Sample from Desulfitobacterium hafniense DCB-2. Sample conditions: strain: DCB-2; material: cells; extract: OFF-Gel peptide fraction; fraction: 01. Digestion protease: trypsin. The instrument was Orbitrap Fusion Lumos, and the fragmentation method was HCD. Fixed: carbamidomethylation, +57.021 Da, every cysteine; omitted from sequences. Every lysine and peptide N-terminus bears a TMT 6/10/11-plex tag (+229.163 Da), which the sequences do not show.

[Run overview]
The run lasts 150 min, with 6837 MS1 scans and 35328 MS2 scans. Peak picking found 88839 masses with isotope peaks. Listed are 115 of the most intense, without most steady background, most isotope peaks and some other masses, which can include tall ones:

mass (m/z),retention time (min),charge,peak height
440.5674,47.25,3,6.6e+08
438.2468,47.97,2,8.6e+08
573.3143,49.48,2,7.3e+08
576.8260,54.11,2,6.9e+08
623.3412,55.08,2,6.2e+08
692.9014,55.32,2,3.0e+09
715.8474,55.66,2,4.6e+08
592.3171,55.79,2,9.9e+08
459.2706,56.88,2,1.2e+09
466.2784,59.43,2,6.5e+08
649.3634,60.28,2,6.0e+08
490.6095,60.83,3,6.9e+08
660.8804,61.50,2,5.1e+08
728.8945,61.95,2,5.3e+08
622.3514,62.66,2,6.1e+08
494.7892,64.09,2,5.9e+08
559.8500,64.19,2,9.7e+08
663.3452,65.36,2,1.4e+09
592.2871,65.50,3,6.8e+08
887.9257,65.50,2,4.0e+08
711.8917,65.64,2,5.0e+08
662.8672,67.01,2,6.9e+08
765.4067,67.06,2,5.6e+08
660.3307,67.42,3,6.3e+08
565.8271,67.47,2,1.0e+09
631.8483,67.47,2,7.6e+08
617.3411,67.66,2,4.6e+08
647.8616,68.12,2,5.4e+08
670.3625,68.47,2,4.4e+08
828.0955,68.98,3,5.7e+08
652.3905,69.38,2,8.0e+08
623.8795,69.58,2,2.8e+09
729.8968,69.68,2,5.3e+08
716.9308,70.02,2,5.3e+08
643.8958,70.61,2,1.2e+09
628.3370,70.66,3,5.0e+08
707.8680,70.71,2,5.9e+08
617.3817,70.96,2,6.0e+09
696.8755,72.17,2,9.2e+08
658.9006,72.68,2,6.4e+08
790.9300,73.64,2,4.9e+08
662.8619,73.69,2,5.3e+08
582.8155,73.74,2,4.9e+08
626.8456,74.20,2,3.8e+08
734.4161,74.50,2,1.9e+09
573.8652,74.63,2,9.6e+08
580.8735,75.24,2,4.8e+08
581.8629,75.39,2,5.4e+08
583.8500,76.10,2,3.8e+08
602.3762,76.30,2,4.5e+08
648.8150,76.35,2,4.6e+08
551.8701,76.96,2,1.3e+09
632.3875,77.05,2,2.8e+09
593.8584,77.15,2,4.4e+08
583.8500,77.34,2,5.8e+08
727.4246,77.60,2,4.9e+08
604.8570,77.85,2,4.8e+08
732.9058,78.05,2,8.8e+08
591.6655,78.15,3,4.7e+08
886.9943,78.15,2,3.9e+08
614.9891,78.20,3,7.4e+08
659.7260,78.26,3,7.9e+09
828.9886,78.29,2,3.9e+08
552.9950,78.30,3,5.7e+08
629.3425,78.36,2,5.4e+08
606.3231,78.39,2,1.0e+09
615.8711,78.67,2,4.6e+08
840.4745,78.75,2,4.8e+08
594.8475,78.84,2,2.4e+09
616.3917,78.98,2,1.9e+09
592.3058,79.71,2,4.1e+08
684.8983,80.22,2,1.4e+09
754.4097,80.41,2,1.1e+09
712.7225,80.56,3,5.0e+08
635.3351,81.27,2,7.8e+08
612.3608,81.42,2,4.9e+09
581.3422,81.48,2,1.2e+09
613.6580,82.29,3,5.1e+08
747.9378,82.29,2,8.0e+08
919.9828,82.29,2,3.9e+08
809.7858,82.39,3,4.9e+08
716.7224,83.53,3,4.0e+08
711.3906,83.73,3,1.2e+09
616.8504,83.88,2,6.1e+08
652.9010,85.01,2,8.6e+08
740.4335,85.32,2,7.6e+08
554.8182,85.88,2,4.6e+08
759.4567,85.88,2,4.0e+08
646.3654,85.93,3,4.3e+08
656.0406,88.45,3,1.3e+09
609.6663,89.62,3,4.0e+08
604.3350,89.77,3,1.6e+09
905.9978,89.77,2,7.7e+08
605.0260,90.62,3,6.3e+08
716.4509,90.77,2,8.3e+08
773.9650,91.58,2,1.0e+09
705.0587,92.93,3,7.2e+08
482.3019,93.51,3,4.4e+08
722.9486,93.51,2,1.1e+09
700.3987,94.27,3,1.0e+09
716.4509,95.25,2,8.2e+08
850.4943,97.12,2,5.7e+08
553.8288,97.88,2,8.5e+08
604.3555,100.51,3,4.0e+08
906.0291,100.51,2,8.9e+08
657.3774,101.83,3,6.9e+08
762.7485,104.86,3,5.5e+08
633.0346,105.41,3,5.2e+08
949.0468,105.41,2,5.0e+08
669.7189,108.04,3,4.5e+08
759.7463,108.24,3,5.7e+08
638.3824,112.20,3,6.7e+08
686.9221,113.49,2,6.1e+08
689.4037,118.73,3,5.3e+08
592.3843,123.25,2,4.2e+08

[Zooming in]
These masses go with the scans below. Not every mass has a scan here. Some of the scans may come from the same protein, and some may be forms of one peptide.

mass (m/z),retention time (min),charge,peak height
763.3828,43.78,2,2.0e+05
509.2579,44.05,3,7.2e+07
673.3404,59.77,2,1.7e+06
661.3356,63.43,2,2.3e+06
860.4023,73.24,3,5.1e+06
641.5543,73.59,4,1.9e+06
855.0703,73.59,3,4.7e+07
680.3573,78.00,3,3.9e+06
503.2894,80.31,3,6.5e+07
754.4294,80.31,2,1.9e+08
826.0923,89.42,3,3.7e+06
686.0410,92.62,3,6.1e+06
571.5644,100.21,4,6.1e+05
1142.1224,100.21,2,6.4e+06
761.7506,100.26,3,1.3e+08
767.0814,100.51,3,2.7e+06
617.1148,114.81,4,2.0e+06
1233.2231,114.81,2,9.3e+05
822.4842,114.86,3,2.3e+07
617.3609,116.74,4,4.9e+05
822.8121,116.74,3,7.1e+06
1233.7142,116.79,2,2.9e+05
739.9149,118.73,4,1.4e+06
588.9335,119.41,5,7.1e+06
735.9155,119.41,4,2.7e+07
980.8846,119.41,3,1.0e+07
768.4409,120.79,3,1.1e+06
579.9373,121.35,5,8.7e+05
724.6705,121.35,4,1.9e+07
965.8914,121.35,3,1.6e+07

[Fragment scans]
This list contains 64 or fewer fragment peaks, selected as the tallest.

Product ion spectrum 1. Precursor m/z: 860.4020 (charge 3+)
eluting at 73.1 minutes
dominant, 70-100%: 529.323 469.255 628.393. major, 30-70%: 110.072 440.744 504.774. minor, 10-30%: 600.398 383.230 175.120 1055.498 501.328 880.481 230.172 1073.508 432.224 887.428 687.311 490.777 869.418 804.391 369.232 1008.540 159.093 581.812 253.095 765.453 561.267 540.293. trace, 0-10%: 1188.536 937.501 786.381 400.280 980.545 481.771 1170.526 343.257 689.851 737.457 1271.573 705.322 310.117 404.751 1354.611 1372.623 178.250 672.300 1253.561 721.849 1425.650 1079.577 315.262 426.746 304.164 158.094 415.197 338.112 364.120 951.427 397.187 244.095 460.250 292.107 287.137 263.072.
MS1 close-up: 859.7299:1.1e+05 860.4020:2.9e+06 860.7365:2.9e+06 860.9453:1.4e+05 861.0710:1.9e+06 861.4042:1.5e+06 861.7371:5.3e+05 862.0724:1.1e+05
Peak annotations:
110.072: immonium H
158.094: y1-NH3
159.093: immonium W
175.120: y1
230.172: tag ion
244.095: internal DGA
253.095: internal HD
263.072: internal M(+15.99)D
287.137: y2-NH3
304.164: y2
310.117: internal HDG
315.262: a1
343.257: b1
364.120: internal TM(+15.99)D
383.230: b5(2+)
400.280: b2
415.197: y3-NH3
432.224: y3
440.744: b6(2+)
460.250: b7-H2O(2+)
469.255: b7(2+)
501.328: a3
504.774: b8(2+)
529.323: b3
540.293: b9(2+)
561.267: y4
581.812: b10-H2O(2+)
600.398: a4
628.393: b4
672.300: y5-NH3
721.849: b12(2+)
737.457: a5
765.453: b5
880.481: b6
937.501: b7
951.427: y7
980.545: a8
1008.540: b8
1079.577: b9
Proposed peptides:
#1 IGEVHDGAATM(+15.99)DWM(+31.99)VQEQER (85%)

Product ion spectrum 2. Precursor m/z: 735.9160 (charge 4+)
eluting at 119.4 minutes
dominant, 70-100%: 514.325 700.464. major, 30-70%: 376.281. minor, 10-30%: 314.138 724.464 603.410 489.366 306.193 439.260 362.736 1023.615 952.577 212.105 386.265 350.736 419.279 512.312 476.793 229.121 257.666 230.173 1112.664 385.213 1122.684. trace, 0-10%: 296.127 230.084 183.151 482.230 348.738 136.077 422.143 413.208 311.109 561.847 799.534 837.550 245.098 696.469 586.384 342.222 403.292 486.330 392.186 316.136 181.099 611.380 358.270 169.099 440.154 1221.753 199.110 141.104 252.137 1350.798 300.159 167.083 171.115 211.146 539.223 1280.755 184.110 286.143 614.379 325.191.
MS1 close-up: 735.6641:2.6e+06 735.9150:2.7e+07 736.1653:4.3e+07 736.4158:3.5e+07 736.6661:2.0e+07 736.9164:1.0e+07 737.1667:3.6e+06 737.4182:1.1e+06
Peak annotations:
136.077: immonium Y
141.104: internal PA-CO
169.099: internal PA
171.115: internal AV
181.099: internal PT-H2O
183.151: internal PL-CO
184.110: internal PN-CO
199.110: internal PT
211.146: internal PL
212.105: internal PN
229.121: internal LD
230.173: tag ion
245.098: internal M(+15.99)P
286.143: internal DAV
296.127: internal PTD-H2O
300.159: internal LDA
311.109: internal YM(+15.99)
314.138: internal PTD
316.136: internal M(+15.99)PA
325.191: internal VQP
342.222: y4-NH3(2+)
350.736: y4(2+)
358.270: a2
376.281: y1
385.213: internal DAVV
386.265: b2
392.186: internal VEY
413.208: internal PTDV
422.143: internal EYM(+15.99)-H2O
439.260: internal PLLD
440.154: internal EYM(+15.99)
482.230: internal PAPTD
486.330: a3
489.366: y2
514.325: b3
539.223: internal VEYM(+15.99)
586.384: y3-NH3
603.410: y3
611.380: b4
696.469: a5
700.464: y4
724.464: b5
799.534: y5
837.550: b6
952.577: b7
1023.615: b8
1112.664: y8
1122.684: b9
1221.753: b10
1280.755: y10
1350.798: b11
Proposed peptides:
#1 GVQPLLDAVVEYM(+15.99)PAPTDVPNIK (99%)

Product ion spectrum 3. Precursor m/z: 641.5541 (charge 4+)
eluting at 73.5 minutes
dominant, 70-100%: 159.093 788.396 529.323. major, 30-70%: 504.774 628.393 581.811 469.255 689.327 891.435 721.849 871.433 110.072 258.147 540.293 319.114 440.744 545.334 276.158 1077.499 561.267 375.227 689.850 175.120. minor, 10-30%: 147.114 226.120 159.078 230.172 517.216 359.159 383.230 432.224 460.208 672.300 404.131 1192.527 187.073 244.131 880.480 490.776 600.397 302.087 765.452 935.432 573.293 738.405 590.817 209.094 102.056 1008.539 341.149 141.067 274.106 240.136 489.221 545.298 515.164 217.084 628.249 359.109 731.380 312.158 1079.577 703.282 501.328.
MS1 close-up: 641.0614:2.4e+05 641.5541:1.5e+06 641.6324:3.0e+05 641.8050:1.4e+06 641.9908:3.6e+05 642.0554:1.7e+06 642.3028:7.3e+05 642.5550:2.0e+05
Relative to scan 1, the neutral mass is about 16.00 Da lighter. Recurring here: that scan's b8, b8(2+), b9, b9(2+), b12(2+), y1, y3 and y4. Shifted by that mass: that scan's y7 to 935.432.
Peak annotations:
102.056: immonium E
110.072: immonium H
159.078: internal GE-CO
159.093: immonium W
175.120: y1
187.073: internal GE
226.120: internal AAT-H2O
230.172: tag ion
244.131: internal AAT
383.230: b5(2+)
432.224: y3
440.744: b6(2+)
469.255: b7(2+)
501.328: a3
504.774: b8(2+)
529.323: b3
540.293: b9(2+)
561.267: y4
581.811: b10-H2O(2+)
590.817: b10(2+)
600.397: a4
628.393: b4
672.300: y5-NH3
689.327: y5
721.849: b12(2+)
765.452: b5
788.396: y6
871.433: y7-CH4SO
880.480: b6
935.432: y7
1008.539: b8
1079.577: b9
Proposed peptides:
#1 IGEVHDGAATM(+15.99)DWM(+15.99)VQEQER (99%)

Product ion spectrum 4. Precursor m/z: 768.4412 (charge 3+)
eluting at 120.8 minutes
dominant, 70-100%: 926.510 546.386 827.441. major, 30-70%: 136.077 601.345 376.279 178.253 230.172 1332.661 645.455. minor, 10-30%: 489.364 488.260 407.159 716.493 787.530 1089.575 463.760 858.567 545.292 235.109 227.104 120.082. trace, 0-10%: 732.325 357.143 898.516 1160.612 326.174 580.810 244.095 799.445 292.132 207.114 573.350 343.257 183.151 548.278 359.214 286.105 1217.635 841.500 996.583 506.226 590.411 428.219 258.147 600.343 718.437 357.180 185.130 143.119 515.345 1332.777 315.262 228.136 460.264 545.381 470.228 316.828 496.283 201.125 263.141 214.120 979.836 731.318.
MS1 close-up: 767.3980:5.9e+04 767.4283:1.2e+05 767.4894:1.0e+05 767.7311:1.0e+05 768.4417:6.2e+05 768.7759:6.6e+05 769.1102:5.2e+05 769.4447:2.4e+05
Peak annotations:
136.077: immonium Y
185.130: internal IA
207.114: internal YA-CO
214.120: internal AAA
227.104: internal PE
228.136: internal AVG
230.172: tag ion
235.109: internal YA
244.095: internal AGD
263.141: internal VY
292.132: internal YAG
326.174: internal PEV
357.180: internal AGDI
359.214: b1
376.279: y1
407.159: internal YAGD
460.264: a2
488.260: b2
489.364: y2
546.386: y3
573.350: a3
601.345: b3
645.455: y4
716.493: y5
787.530: y6
799.445: a5
827.441: b5
858.567: y7
898.516: a6
926.510: b6
1089.575: b7
1160.612: b8
1217.635: b9
1332.661: b10
Proposed peptides:
#1 EEIPEVYAGDIAAAVGLK (99%)

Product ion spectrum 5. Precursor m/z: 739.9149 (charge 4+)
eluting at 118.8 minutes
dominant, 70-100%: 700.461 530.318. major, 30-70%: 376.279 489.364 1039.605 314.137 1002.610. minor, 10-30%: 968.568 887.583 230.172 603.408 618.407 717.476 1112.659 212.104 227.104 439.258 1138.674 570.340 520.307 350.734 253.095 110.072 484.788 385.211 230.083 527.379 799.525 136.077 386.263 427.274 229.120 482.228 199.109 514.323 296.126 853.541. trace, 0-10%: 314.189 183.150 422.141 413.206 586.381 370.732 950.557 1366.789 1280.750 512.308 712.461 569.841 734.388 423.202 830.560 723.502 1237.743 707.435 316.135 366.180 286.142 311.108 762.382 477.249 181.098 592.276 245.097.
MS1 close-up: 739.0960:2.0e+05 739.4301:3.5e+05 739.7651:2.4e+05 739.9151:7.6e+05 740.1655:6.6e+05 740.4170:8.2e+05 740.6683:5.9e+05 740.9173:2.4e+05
Against scan 2, this peptide measures about 16.00 Da heavier. Shared peaks include scan 2's y1, y2, y3, y4, y4(2+), y5, y8 and y10. Moved by the same mass: scan 2's b6 to 853.541, b7 to 968.568, b8 to 1039.605, b9 to 1138.674, b10 to 1237.743.
Peak annotations:
136.077: immonium Y
181.098: internal PT-H2O
199.109: internal PT
212.104: internal PN
229.120: internal LD
230.172: tag ion
245.097: internal M(+15.99)P
286.142: internal DAV
296.126: internal PTD-H2O
311.108: internal YM(+15.99)
314.137: internal PTD
316.135: internal M(+15.99)PA
350.734: y4(2+)
376.279: y1
385.211: internal DAVV
386.263: b2
413.206: internal PTDV
482.228: internal PAPTD
489.364: y2
514.323: b3
586.381: y3-NH3
603.408: y3
700.461: y4
799.525: y5
853.541: b6
950.557: b7-H2O
968.568: b7
1039.605: b8
1112.659: y8
1138.674: b9
1237.743: b10
1280.750: y10
1366.789: b11
Proposed peptides:
#1 GVQP(+15.99)LLDAVVEYM(+15.99)PAPTDVPNIK (55%)

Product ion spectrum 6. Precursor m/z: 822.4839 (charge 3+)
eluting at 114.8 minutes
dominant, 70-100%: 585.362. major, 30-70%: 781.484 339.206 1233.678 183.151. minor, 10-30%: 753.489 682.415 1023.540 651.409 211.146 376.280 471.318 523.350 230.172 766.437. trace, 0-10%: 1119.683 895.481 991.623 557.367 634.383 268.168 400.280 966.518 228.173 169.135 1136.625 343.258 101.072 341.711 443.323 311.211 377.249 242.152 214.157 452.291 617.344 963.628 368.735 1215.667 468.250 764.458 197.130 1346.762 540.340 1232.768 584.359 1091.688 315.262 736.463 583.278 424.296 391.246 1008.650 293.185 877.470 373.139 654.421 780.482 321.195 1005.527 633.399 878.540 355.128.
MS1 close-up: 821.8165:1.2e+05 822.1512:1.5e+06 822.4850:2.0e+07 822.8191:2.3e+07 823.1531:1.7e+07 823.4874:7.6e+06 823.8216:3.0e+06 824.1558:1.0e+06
Peak annotations:
101.072: immonium Q
169.135: internal PV-CO
183.151: internal PI-CO
197.130: internal PV
211.146: internal PI
214.157: internal IQ-CO
230.172: tag ion
242.152: internal IQ
268.168: internal PIG
315.262: a1
339.206: internal PIQ
343.258: b1
355.128: internal EDQ-H2O
373.139: internal EDQ
376.280: y1
400.280: b2
443.323: a3
452.291: internal PIQI
468.250: internal PIGAE
471.318: b3
523.350: y2
557.367: a4
583.278: internal PIGAED
585.362: b4
617.344: y9(2+)
633.399: y3-H2O
634.383: y3-NH3
651.409: y3
654.421: a5
682.415: b5
753.489: a6
764.458: b6-NH3
766.437: y4
781.484: b6
877.470: y5-H2O
878.540: b7
895.481: y5
963.628: a8
966.518: y6
991.623: b8
1005.527: y7-H2O
1023.540: y7
1091.688: a9
1119.683: b9
1136.625: y8
1215.667: y9-H2O
1232.768: b10
1233.678: y9
1346.762: y10
Proposed peptides:
#1 LGANPVPIQIPIGAEDQFK (99%)

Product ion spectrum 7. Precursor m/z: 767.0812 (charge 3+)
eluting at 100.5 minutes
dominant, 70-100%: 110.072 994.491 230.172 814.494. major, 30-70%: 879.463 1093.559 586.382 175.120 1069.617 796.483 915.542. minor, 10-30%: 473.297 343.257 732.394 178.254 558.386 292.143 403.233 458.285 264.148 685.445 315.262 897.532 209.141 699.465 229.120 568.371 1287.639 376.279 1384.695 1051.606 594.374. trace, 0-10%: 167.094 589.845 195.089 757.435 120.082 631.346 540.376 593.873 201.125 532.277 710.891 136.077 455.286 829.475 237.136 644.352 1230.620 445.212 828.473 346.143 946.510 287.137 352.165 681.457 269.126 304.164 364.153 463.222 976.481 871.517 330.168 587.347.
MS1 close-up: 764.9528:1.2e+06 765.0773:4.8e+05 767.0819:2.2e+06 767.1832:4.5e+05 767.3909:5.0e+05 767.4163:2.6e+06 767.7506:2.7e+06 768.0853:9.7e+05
Peak annotations: none made
Proposed peptides: unidentified

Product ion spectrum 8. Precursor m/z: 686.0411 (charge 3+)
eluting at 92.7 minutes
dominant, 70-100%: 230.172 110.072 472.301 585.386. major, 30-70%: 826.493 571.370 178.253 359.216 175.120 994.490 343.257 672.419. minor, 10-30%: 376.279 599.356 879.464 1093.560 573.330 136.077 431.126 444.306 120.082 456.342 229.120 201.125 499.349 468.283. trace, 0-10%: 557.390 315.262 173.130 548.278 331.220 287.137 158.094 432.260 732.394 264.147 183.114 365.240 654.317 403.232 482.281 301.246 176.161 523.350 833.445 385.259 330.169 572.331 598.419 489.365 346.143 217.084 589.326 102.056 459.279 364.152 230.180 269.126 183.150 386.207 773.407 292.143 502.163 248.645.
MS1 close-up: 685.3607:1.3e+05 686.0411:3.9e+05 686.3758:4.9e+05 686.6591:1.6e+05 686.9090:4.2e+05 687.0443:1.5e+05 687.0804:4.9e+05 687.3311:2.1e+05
Peak annotations:
102.056: immonium E
110.072: immonium H
120.082: immonium F
158.094: y1-NH3
173.130: internal TV-CO
175.120: y1
183.114: internal TV-H2O
201.125: internal TV
217.084: internal DT
229.120: internal ID
230.172: tag ion
287.137: y2-NH3
292.143: internal PGH
315.262: a1
330.169: internal IDT
343.257: b1
346.143: internal DFT-H2O
364.152: internal DFT
386.207: y3-NH3
403.232: y3
456.342: b2
482.281: b7(2+)
571.370: b3
589.326: b9(2+)
672.419: b4
732.394: y6
826.493: b6
879.464: y7
994.490: y8
1093.560: y9
Proposed peptides:
#1 IIDTPGHVDFTVEVER (99%)

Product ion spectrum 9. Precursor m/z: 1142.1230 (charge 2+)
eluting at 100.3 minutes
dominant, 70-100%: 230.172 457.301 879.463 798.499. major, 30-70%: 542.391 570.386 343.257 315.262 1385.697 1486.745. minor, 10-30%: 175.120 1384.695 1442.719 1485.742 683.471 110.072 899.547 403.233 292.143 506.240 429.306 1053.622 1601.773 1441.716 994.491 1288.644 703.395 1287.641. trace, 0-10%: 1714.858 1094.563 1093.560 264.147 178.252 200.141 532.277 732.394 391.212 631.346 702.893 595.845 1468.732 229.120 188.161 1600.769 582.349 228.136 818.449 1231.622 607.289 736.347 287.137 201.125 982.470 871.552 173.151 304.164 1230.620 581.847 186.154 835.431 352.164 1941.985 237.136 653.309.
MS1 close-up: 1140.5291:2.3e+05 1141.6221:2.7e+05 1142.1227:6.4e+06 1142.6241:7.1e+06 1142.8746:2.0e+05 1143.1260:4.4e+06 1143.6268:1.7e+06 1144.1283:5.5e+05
Relative to scan 8, this peptide measures about 227.13 Da heavier. The peaks in common include scan 8's b1, y1, y3, y6, y7, y8 and y9. Moved by the same mass, divided by the ion's charge: scan 8's b2 to 683.471 (b4 here), b3 to 798.499 (b5 here), b4 to 899.547 (b6 here), b6 to 1053.622 (b8 here), b7(2+) to 595.845 (b9(2+) here).
Peak annotations:
110.072: immonium H
175.120: y1
200.141: internal NI-CO
201.125: internal TV
228.136: internal NI
229.120: internal ID
230.172: tag ion
237.136: internal HV
287.137: y2-NH3
292.143: internal PGH
304.164: y2
315.262: a1
343.257: b1
352.164: internal HVD
391.212: internal PGHV
403.233: y3
429.306: a2
457.301: b2
506.240: internal PGHVD
532.277: y4
542.391: a3
570.386: b3
595.845: b9(2+)
631.346: y5
653.309: internal PGHVDF
683.471: b4
702.893: b11(2+)
703.395: b11(2+) iso1
732.394: y6
798.499: b5
871.552: a6
879.463: y7
899.547: b6
994.491: y8
1053.622: b8
1093.560: y9
1094.563: y9 iso1
1230.620: y10
1231.622: y10 iso1
1287.641: y11
1288.644: y11 iso1
1384.695: y12
1385.697: y12 iso1
1485.742: y13
1486.745: y13 iso1
1600.769: y14
Proposed peptides:
#1 INIIDTPGHVDFTVEVER (99%)

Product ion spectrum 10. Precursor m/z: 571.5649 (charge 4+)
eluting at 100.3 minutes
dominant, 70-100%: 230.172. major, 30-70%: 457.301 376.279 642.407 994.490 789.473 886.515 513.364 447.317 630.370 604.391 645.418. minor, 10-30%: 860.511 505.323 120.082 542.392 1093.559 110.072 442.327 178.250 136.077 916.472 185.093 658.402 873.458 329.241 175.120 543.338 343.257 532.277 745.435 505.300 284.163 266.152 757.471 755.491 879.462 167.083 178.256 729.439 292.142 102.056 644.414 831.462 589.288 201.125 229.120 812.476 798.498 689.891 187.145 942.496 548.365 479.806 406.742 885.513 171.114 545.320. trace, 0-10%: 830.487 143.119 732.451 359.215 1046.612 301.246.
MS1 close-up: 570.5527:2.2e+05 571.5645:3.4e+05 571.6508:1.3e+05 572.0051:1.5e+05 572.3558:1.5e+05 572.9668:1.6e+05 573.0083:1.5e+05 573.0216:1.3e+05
The same neutral mass as scan 9, at another charge and at about the same time. Recurring here: that scan's b1, b2, b5, y1, y4, y7, y8 and y9.
Peak annotations:
102.056: immonium E
110.072: immonium H
120.082: immonium F
175.120: y1
230.172: tag ion
292.142: internal PGH
343.257: b1
457.301: b2
532.277: y4
542.392: a3
798.498: b5
879.462: y7
994.490: y8
1093.559: y9
Proposed peptides:
#1 INIIDTPGHVDFTVEVER (90%)

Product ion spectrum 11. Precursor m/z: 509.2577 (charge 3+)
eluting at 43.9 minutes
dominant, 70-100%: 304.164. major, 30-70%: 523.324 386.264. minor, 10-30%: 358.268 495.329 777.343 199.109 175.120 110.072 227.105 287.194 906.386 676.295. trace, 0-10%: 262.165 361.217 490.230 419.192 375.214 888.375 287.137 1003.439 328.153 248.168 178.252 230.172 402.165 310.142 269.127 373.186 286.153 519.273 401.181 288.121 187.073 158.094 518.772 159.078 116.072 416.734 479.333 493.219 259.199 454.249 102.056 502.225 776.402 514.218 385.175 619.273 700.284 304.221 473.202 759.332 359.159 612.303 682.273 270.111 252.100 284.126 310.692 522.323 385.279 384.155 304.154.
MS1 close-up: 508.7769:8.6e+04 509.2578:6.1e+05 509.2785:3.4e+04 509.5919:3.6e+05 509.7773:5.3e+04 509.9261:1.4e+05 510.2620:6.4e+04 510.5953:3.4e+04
Peak annotations:
102.056: immonium E
110.072: immonium H
158.094: y1-NH3
159.078: internal TG
175.120: y1
187.073: internal GE
199.109: internal PE-CO
227.105: internal PE
230.172: tag ion
259.199: a1
262.165: b3(2+)
270.111: internal ETG-H2O
286.153: y2-H2O
287.137: y2-NH3
287.194: b1
288.121: internal ETG
304.164: y2
310.142: y5(2+)
310.692: b4(2+)
328.153: internal PET
358.268: a2
359.159: internal TGEA
375.214: b5(2+)
385.175: internal PETG
386.264: b2
401.181: y3-H2O
402.165: y3-NH3
416.734: b6-H2O(2+)
419.192: y3
454.249: b7(2+)
473.202: y4-NH3
490.230: y4
493.219: y9-H2O(2+)
495.329: a3
502.225: y9(2+)
514.218: internal PETGE
518.772: b8(2+)
519.273: b8(2+) iso1
523.324: b3
619.273: y5
676.295: y6
759.332: y7-H2O
777.343: y7
888.375: y8-H2O
906.386: y8
1003.439: y9
Proposed peptides:
#1 GVHPETGEADER (99%)

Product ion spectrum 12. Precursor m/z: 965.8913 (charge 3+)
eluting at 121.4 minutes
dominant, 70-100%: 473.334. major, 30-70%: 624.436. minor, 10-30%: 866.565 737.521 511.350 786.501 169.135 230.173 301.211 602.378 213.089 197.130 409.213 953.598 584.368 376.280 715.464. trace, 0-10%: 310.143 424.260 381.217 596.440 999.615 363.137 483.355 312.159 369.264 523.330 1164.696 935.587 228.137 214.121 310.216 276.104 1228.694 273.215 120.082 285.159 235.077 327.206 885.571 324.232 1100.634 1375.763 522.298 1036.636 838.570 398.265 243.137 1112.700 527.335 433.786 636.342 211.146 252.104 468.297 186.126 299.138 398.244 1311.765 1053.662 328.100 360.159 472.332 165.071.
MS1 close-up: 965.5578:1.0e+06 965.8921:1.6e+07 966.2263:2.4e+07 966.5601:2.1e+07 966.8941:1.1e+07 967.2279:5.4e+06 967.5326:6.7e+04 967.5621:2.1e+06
Peak annotations:
120.082: immonium F
169.135: internal PV-CO
186.126: internal NV-CO
197.130: internal PV
211.146: internal PI
213.089: internal PD
214.121: internal NV
228.137: internal IN
230.173: tag ion
235.077: internal SM(+15.99)
243.137: internal LE
273.215: a1
276.104: internal M(+15.99)Q
285.159: internal NVA
301.211: b1
310.143: internal PDP
310.216: internal PVI
312.159: internal DPV
324.232: internal PII
327.206: internal VIN
360.159: internal FPD
363.137: internal SM(+15.99)Q
376.280: y1
398.244: internal INVA
398.265: b2
409.213: internal PDPV
424.260: internal PVIN
473.334: y2
483.355: a3
511.350: b3
522.298: internal PDPVI
523.330: internal PVINV
584.368: y3-H2O
596.440: a4
602.378: y3
624.436: b4
636.342: internal PDPVIN
715.464: y4
737.521: b5
786.501: y5
838.570: a6
866.565: b6
885.571: y6
935.587: b7-H2O
953.598: b7
999.615: y7
1036.636: b8-CH4SO
1100.634: b8
1112.700: y8
1164.696: b9-CH4SO
1228.694: b9
1311.765: b10-CH4SO
1375.763: b10
Proposed peptides:
#1 APIILESM(+15.99)QFPDPVINVAIEPK (99%)

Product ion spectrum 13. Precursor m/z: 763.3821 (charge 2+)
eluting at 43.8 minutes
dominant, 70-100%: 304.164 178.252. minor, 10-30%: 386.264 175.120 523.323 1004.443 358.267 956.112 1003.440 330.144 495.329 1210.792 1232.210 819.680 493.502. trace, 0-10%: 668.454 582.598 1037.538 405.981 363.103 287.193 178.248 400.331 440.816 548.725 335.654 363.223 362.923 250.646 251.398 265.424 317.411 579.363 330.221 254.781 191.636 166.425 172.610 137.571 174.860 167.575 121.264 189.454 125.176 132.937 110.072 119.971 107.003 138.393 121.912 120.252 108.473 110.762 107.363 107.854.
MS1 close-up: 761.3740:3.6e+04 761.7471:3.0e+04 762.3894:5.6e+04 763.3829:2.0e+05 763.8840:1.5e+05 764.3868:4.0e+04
The same neutral mass as scan 11, at another charge and at about the same time. The peaks in common include scan 11's b1, b2, b3, y1, y2 and y9.
Peak annotations:
110.072: immonium H
175.120: y1
287.193: b1
304.164: y2
358.267: a2
386.264: b2
495.329: a3
523.323: b3
1003.440: y9
Proposed peptides:
#1 GVHPETGEADER (90%)

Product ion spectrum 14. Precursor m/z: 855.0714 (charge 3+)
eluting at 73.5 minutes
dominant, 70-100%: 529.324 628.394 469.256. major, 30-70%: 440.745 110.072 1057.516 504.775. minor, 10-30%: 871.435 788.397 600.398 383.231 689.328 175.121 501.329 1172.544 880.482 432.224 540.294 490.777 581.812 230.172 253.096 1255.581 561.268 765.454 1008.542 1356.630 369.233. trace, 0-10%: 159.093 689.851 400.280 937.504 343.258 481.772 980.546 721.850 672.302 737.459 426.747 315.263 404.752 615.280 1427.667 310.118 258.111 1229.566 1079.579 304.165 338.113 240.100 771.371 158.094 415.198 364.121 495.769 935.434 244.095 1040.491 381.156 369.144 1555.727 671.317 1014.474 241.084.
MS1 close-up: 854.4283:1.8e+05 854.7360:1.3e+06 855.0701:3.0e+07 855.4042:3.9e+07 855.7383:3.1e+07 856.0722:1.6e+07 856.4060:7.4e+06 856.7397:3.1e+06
The same neutral mass as scan 3, at another charge and at about the same time. Recurring here: scan 3's b9(2+), b12(2+), y1, y3, y4, y5, y6 and y7.
Peak annotations:
110.072: immonium H
158.094: y1-NH3
159.093: immonium W
175.121: y1
230.172: tag ion
240.100: internal QE-H2O
244.095: internal DGA
253.096: internal HD
258.111: internal QE
304.165: y2
310.118: internal HDG
315.263: a1
343.258: b1
364.121: internal TM(+15.99)D
381.156: internal HDGA
383.231: b5(2+)
400.280: b2
415.198: y3-NH3
432.224: y3
440.745: b6(2+)
469.256: b7(2+)
495.769: b8-H2O(2+)
501.329: a3
504.775: b8(2+)
529.324: b3
540.294: b9(2+)
561.268: y4
581.812: b10-H2O(2+)
600.398: a4
628.394: b4
671.317: y5-H2O
672.302: y5-NH3
689.328: y5
721.850: b12(2+)
737.459: a5
765.454: b5
771.371: y6-NH3
788.397: y6
871.435: y7-CH4SO
880.482: b6
935.434: y7
937.504: b7
980.546: a8
1008.542: b8
1057.516: y8-CH4SO
1079.579: b9
1172.544: y9-CH4SO
Proposed peptides:
#1 IGEVHDGAATM(+15.99)DWM(+15.99)VQEQER (99%)

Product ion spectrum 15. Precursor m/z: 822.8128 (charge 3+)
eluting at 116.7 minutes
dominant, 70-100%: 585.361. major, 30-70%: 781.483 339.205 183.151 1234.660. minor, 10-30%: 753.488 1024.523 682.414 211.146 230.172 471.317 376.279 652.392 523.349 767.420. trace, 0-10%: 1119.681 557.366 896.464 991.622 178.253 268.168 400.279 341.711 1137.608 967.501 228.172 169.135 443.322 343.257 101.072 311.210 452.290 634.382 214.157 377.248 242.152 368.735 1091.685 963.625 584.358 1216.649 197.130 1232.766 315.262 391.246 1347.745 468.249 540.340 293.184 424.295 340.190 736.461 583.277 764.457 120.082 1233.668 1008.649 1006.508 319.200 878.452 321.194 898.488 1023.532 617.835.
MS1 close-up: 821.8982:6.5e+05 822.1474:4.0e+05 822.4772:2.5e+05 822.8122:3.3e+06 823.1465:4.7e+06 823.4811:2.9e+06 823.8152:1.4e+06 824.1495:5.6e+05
Against scan 6, this peptide measures about 0.99 Da heavier. Shared peaks include scan 6's b4, b5, b6, b8, b9, b10, y1 and y2. Moved by the same mass: scan 6's y3 to 652.392, y4 to 767.420, y5 to 896.464, y6 to 967.501, y7 to 1024.523.
Peak annotations:
101.072: immonium Q
120.082: immonium F
169.135: internal PV-CO
183.151: internal PI-CO
197.130: internal PV
211.146: internal PI
214.157: internal IQ-CO
230.172: tag ion
242.152: internal IQ
268.168: internal PIG
315.262: a1
339.205: internal PIQ
343.257: b1
376.279: y1
400.279: b2
443.322: a3
452.290: internal PIQI
468.249: internal PIGAE
471.317: b3
523.349: y2
557.366: a4
583.277: internal PIGAED
585.361: b4
617.835: y9(2+)
634.382: y3-H2O
652.392: y3
682.414: b5
753.488: a6
764.457: b6-NH3
767.420: y4
781.483: b6
878.452: y5-H2O
896.464: y5
963.625: a8
967.501: y6
991.622: b8
1006.508: y7-H2O
1024.523: y7
1091.685: a9
1119.681: b9
1137.608: y8
1216.649: y9-H2O
1232.766: b10
1234.660: y9
1347.745: y10
Proposed peptides:
#1 LGANPVPIQIPIGAEDQ(+0.98)FK (99%)

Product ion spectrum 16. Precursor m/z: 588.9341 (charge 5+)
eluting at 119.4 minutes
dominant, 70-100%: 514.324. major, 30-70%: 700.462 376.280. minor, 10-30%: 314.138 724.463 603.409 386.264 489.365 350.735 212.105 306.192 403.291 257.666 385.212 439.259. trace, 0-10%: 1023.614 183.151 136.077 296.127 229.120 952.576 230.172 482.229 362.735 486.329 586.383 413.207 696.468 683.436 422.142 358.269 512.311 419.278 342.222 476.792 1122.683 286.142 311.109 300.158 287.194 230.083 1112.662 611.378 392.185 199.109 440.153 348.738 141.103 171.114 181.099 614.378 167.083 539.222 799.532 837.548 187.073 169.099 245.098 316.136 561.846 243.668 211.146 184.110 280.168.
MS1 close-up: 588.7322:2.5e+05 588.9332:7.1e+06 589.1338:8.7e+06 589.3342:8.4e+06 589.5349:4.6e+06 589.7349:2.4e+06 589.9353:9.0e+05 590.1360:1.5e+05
The same neutral mass as scan 2, at another charge and at about the same time. Shared peaks include that scan's b9, y1, y2, y3, y4, y4(2+), y5 and y8.
Peak annotations:
136.077: immonium Y
141.103: internal PA-CO
169.099: internal PA
171.114: internal AV
181.099: internal PT-H2O
183.151: internal PL-CO
184.110: internal PN-CO
187.073: internal DA
199.109: internal PT
211.146: internal PL
212.105: internal PN
229.120: internal LD
230.172: tag ion
245.098: internal M(+15.99)P
286.142: internal DAV
287.194: b1
296.127: internal PTD-H2O
300.158: internal LDA
311.109: internal YM(+15.99)
314.138: internal PTD
316.136: internal M(+15.99)PA
342.222: y4-NH3(2+)
350.735: y4(2+)
358.269: a2
376.280: y1
385.212: internal DAVV
386.264: b2
392.185: internal VEY
413.207: internal PTDV
422.142: internal EYM(+15.99)-H2O
439.259: internal PLLD
440.153: internal EYM(+15.99)
482.229: internal PAPTD
486.329: a3
489.365: y2
514.324: b3
539.222: internal VEYM(+15.99)
586.383: y3-NH3
603.409: y3
611.378: b4
683.436: y4-NH3
696.468: a5
700.462: y4
724.463: b5
799.532: y5
837.548: b6
952.576: b7
1023.614: b8
1112.662: y8
1122.683: b9
Proposed peptides:
#1 GVQPLLDAVVEYM(+15.99)PAPTDVPNIK (99%)

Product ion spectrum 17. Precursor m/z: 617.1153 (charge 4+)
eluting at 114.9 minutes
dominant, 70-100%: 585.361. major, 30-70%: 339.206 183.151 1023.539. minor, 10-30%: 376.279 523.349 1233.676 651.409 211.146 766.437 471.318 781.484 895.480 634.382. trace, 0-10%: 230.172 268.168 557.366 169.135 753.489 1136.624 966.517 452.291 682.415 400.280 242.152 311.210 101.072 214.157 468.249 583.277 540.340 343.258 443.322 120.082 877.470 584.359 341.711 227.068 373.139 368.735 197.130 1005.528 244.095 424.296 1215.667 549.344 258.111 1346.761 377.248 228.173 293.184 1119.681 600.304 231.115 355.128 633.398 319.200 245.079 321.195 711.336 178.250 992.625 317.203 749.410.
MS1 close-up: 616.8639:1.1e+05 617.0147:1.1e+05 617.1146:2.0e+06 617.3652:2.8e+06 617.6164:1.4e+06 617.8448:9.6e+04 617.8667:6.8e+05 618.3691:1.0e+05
Same neutral mass as scan 6, in a different charge state and at about the same time. The peaks in common include that scan's y3, y4, y5, y6, y7, y8, y9 and y10.
Peak annotations:
101.072: immonium Q
120.082: immonium F
169.135: internal PV-CO
183.151: internal PI-CO
197.130: internal PV
211.146: internal PI
214.157: internal IQ-CO
227.068: internal ED-H2O
230.172: tag ion
242.152: internal IQ
244.095: internal DQ
245.079: internal ED
258.111: internal GAE
268.168: internal PIG
339.206: internal PIQ
343.258: b1
355.128: internal EDQ-H2O
373.139: internal EDQ
376.279: y1
400.280: b2
443.322: a3
452.291: internal PIQI
468.249: internal PIGAE
471.318: b3
523.349: y2
549.344: internal PIQIP
557.366: a4
583.277: internal PIGAED
585.361: b4
633.398: y3-H2O
634.382: y3-NH3
651.409: y3
682.415: b5
749.410: y4-NH3
753.489: a6
766.437: y4
781.484: b6
877.470: y5-H2O
895.480: y5
966.517: y6
1005.528: y7-H2O
1023.539: y7
1119.681: b9
1136.624: y8
1215.667: y9-H2O
1233.676: y9
1346.761: y10
Proposed peptides:
#1 LGANPVPIQIPIGAEDQFK (99%)

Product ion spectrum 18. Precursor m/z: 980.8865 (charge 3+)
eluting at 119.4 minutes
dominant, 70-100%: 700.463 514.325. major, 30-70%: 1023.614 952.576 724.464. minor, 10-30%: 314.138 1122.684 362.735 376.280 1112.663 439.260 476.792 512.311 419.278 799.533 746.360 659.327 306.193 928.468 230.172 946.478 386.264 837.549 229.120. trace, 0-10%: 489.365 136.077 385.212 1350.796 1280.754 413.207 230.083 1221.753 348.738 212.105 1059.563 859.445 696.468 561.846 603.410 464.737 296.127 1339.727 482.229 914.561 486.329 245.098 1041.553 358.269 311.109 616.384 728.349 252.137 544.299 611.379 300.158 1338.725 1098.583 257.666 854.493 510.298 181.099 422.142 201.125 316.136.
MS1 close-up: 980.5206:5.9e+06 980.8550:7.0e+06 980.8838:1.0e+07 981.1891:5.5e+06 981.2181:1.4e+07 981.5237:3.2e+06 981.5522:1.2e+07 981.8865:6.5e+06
Same neutral mass as scan 2, at another charge and at about the same time. Recurring here: scan 2's b11, y1, y2, y3, y4, y5, y8 and y10.
Peak annotations:
136.077: immonium Y
201.125: internal LD-CO
212.105: internal PN
229.120: internal LD
230.172: tag ion
245.098: internal M(+15.99)P
296.127: internal PTD-H2O
300.158: internal LDA
311.109: internal YM(+15.99)
314.138: internal PTD
316.136: internal M(+15.99)PA
358.269: a2
376.280: y1
385.212: internal DAVV
386.264: b2
413.207: internal PTDV
439.260: internal PLLD
482.229: internal PAPTD
486.329: a3
489.365: y2
510.298: internal PLLDA
514.325: b3
603.410: y3
611.379: b4
696.468: a5
700.463: y4
724.464: b5
799.533: y5
837.549: b6
914.561: y6
952.576: b7
1023.614: b8
1112.663: y8
1122.684: b9
1221.753: b10
1280.754: y10
1350.796: b11
Proposed peptides:
#1 GVQPLLDAVVEYM(+15.99)PAPTDVPNIK (99%)

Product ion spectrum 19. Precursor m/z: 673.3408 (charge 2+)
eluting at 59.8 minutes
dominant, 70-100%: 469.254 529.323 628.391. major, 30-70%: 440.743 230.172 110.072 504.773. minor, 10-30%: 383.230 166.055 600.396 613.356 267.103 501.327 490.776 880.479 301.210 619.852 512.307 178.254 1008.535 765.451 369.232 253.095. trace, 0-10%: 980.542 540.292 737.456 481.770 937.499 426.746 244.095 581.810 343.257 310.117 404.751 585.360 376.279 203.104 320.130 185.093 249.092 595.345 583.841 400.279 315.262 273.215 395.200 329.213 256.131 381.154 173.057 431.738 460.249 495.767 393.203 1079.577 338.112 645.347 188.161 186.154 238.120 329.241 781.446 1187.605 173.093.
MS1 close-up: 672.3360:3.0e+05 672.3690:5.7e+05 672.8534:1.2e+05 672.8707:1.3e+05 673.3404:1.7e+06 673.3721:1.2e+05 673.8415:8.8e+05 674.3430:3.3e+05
Relative to scan 3, this peptide measures about 1217.52 Da lighter. The peaks in common include scan 3's b5(2+), b6, b6(2+), b7(2+), b8, b8(2+), b9 and b9(2+).
Peak annotations:
110.072: immonium H
166.055: y1
173.057: internal DG
173.093: internal AT
203.104: y2-CH4SO
230.172: tag ion
244.095: internal DGA
249.092: y2-H2O
253.095: internal HD
267.103: y2
310.117: internal HDG
315.262: a1
320.130: y3-H2O
343.257: b1
381.154: internal HDGA
383.230: b5(2+)
400.279: b2
431.738: b6-H2O(2+)
440.743: b6(2+)
460.249: b7-H2O(2+)
469.254: b7(2+)
495.767: b8-H2O(2+)
501.327: a3
504.773: b8(2+)
529.323: b3
540.292: b9(2+)
581.810: b10-H2O(2+)
600.396: a4
628.391: b4
737.456: a5
765.451: b5
880.479: b6
937.499: b7
980.542: a8
1008.535: b8
1079.577: b9
Proposed peptides:
#1 IGEVHDGAATM(+15.99) (99%)

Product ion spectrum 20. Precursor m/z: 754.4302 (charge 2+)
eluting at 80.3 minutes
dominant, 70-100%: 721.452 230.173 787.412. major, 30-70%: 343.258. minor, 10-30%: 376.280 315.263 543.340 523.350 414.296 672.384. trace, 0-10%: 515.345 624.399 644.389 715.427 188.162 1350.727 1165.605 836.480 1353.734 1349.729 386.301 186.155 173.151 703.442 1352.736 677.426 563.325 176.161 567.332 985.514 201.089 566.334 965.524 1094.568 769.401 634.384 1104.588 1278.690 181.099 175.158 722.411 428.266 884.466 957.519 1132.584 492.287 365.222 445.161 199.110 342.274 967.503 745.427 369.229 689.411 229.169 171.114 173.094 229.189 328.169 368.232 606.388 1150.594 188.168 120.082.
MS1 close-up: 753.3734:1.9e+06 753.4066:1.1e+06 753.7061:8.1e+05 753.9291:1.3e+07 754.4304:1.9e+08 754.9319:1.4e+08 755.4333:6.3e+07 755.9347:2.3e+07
Peak annotations:
120.082: immonium F
171.114: internal PT-CO
173.094: internal AE-CO
181.099: internal PT-H2O
199.110: internal PT
201.089: internal AE
230.173: tag ion
315.263: a1
343.258: b1
376.280: y1
386.301: a2
414.296: b2
445.161: internal AEED
515.345: a3
523.350: y2
543.340: b3
606.388: y3-H2O
624.399: y3
644.389: a4
672.384: b4
703.442: y4-H2O
721.452: y4
745.427: p-H2O(2+)
769.401: b5-H2O
787.412: b5
836.480: y5
884.466: b6
957.519: a7
965.524: y6
967.503: b7-H2O
985.514: b7
1094.568: y7
1104.588: a8
1132.584: b8
1165.605: y8
Proposed peptides:
#1 LAEEDPTFK (99%)

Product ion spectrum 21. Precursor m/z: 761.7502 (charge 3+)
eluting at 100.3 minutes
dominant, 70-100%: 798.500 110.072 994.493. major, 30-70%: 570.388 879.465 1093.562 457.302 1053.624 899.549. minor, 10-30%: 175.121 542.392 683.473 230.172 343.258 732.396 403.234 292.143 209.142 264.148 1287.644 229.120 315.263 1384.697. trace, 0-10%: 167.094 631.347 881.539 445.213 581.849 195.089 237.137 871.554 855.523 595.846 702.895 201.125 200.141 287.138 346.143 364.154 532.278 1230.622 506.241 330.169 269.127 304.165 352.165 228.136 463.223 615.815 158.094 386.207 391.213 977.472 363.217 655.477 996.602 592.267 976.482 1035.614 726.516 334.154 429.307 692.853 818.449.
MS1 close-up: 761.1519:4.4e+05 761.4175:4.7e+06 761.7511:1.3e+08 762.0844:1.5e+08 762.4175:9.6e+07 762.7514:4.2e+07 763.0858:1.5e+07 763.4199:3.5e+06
Same neutral mass as scan 10, at another charge and at about the same time. Recurring here: scan 10's b1, b2, b5, y1, y4, y7, y8 and y9.
Peak annotations:
110.072: immonium H
158.094: y1-NH3
167.094: internal GH-CO
175.121: y1
195.089: internal GH
200.141: internal NI-CO
201.125: internal TV
209.142: internal HV-CO
228.136: internal NI
229.120: internal ID
230.172: tag ion
237.137: internal HV
287.138: y2-NH3
292.143: internal PGH
304.165: y2
315.263: a1
330.169: internal IDT
343.258: b1
346.143: internal DFT-H2O
352.165: internal HVD
364.154: internal DFT
386.207: y3-NH3
391.213: internal PGHV
403.234: y3
429.307: a2
457.302: b2
463.223: internal VDFT
506.241: internal PGHVD
532.278: y4
542.392: a3
570.388: b3
595.846: b9(2+)
615.815: y10(2+)
631.347: y5
655.477: a4
683.473: b4
692.853: y12(2+)
702.895: b11(2+)
732.396: y6
798.500: b5
871.554: a6
879.465: y7
881.539: b6-H2O
899.549: b6
976.482: y8-H2O
977.472: y8-NH3
994.493: y8
996.602: b7
1035.614: b8-H2O
1053.624: b8
1093.562: y9
1230.622: y10
1287.644: y11
1384.697: y12
Proposed peptides:
#1 INIIDTPGHVDFTVEVER (99%)

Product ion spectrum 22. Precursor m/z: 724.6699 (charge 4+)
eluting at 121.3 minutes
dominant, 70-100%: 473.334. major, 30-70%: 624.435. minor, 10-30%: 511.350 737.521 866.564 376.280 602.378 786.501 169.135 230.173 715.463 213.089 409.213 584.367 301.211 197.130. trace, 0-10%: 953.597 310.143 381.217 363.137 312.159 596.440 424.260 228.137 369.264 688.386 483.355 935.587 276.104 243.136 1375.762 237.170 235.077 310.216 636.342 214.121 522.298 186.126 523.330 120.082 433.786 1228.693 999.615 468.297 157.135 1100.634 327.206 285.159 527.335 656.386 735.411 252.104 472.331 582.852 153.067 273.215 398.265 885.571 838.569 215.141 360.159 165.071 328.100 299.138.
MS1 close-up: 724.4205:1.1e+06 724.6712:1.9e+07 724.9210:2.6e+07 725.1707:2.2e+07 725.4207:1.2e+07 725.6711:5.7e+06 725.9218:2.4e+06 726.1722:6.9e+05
The same neutral mass as scan 12, at another charge and at about the same time. Shared peaks include that scan's b10, y1, y2, y3, y4, y5, y6 and y7.
Peak annotations:
120.082: immonium F
169.135: internal PV-CO
186.126: internal NV-CO
197.130: internal PV
213.089: internal PD
214.121: internal NV
215.141: internal LE-CO
228.137: internal IN
230.173: tag ion
235.077: internal SM(+15.99)
237.170: y2(2+)
243.136: internal LE
273.215: a1
276.104: internal M(+15.99)Q
285.159: internal NVA
301.211: b1
310.143: internal PDP
310.216: internal PVI
312.159: internal DPV
327.206: internal VIN
360.159: internal FPD
363.137: internal SM(+15.99)Q
376.280: y1
398.265: b2
409.213: internal PDPV
424.260: internal PVIN
473.334: y2
483.355: a3
511.350: b3
522.298: internal PDPVI
523.330: internal PVINV
584.367: y3-H2O
596.440: a4
602.378: y3
624.435: b4
636.342: internal PDPVIN
715.463: y4
737.521: b5
786.501: y5
838.569: a6
866.564: b6
885.571: y6
935.587: b7-H2O
953.597: b7
999.615: y7
1100.634: b8
1228.693: b9
1375.762: b10
Proposed peptides:
#1 APIILESM(+15.99)QFPDPVINVAIEPK (99%)

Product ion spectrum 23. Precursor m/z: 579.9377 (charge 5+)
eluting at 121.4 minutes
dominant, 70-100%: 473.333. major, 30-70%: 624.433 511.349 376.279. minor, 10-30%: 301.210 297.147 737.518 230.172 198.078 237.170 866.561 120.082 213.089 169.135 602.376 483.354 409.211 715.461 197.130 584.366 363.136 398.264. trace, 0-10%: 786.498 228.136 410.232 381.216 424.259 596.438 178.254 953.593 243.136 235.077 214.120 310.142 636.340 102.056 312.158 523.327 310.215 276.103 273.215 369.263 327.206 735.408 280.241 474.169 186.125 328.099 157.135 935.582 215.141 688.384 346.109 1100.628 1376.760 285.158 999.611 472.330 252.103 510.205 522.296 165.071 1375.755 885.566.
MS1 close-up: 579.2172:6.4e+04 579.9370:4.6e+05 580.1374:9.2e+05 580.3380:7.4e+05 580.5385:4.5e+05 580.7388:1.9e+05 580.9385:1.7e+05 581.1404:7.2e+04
Same neutral mass as scan 12, in a different charge state and at about the same time. The peaks in common include that scan's b10, y1, y2, y3, y4, y5, y6 and y7.
Peak annotations:
102.056: immonium E
120.082: immonium F
169.135: internal PV-CO
186.125: internal NV-CO
197.130: internal PV
213.089: internal PD
214.120: internal NV
215.141: internal LE-CO
228.136: internal IN
230.172: tag ion
235.077: internal SM(+15.99)
237.170: y2(2+)
243.136: internal LE
273.215: a1
276.103: internal M(+15.99)Q
285.158: internal NVA
301.210: b1
310.142: internal PDP
310.215: internal PVI
312.158: internal DPV
327.206: internal VIN
363.136: internal SM(+15.99)Q
376.279: y1
398.264: b2
409.211: internal PDPV
424.259: internal PVIN
473.333: y2
483.354: a3
510.205: internal SM(+15.99)QF
511.349: b3
522.296: internal PDPVI
523.327: internal PVINV
584.366: y3-H2O
596.438: a4
602.376: y3
624.433: b4
636.340: internal PDPVIN
715.461: y4
737.518: b5
786.498: y5
866.561: b6
885.566: y6
935.582: b7-H2O
953.593: b7
999.611: y7
1100.628: b8
1375.755: b10
1376.760: b10 iso1
Proposed peptides:
#1 APIILESM(+15.99)QFPDPVINVAIEPK (99%)

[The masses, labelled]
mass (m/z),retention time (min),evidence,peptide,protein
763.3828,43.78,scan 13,GVHPETGEADER,fusA
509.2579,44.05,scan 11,GVHPETGEADER,fusA
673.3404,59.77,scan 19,IGEVHDGAATM(+15.99),fusA
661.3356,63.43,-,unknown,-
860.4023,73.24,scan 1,IGEVHDGAATM(+15.99)DWM(+31.99)VQEQER,fusA
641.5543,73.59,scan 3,IGEVHDGAATM(+15.99)DWM(+15.99)VQEQER,fusA
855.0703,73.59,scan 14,IGEVHDGAATM(+15.99)DWM(+15.99)VQEQER,fusA
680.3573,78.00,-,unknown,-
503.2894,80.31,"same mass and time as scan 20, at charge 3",LAEEDPTFK,fusA
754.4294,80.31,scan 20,LAEEDPTFK,fusA
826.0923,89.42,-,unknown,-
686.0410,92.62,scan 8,IIDTPGHVDFTVEVER,fusA
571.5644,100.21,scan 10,INIIDTPGHVDFTVEVER,fusA
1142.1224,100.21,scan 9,INIIDTPGHVDFTVEVER,fusA
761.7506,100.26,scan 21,INIIDTPGHVDFTVEVER,fusA
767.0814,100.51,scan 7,unknown,-
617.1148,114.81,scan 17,LGANPVPIQIPIGAEDQFK,fusA
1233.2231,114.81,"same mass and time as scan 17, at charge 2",LGANPVPIQIPIGAEDQFK,fusA
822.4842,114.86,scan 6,LGANPVPIQIPIGAEDQFK,fusA
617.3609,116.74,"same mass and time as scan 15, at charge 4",LGANPVPIQIPIGAEDQ(+0.98)FK,fusA
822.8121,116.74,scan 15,LGANPVPIQIPIGAEDQ(+0.98)FK,fusA
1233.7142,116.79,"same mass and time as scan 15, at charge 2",LGANPVPIQIPIGAEDQ(+0.98)FK,fusA
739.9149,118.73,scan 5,GVQP(+15.99)LLDAVVEYM(+15.99)PAPTDVPNIK (uncertain),"fusA, if the peptide is right"
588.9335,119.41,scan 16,GVQPLLDAVVEYM(+15.99)PAPTDVPNIK,fusA
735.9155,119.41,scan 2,GVQPLLDAVVEYM(+15.99)PAPTDVPNIK,fusA
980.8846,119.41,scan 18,GVQPLLDAVVEYM(+15.99)PAPTDVPNIK,fusA
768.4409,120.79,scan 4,EEIPEVYAGDIAAAVGLK,fusA
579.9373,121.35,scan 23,APIILESM(+15.99)QFPDPVINVAIEPK,fusA
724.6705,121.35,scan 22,APIILESM(+15.99)QFPDPVINVAIEPK,fusA
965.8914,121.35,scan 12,APIILESM(+15.99)QFPDPVINVAIEPK,fusA

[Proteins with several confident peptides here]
- Scans 1, 2, 3, 4, 6, 8, 9, 10, 11, 12, 13, 14, 15, 16, 17, 18, 19, 20, 21, 22 and 23: 10 peptides of Elongation factor G (fusA, B8G1W3). These scans cover residues 40-59, 77-94, 155-173, 266-300, 363-380, 393-414 and 429-437 of its 692 residues. Scan 5 may belong here too.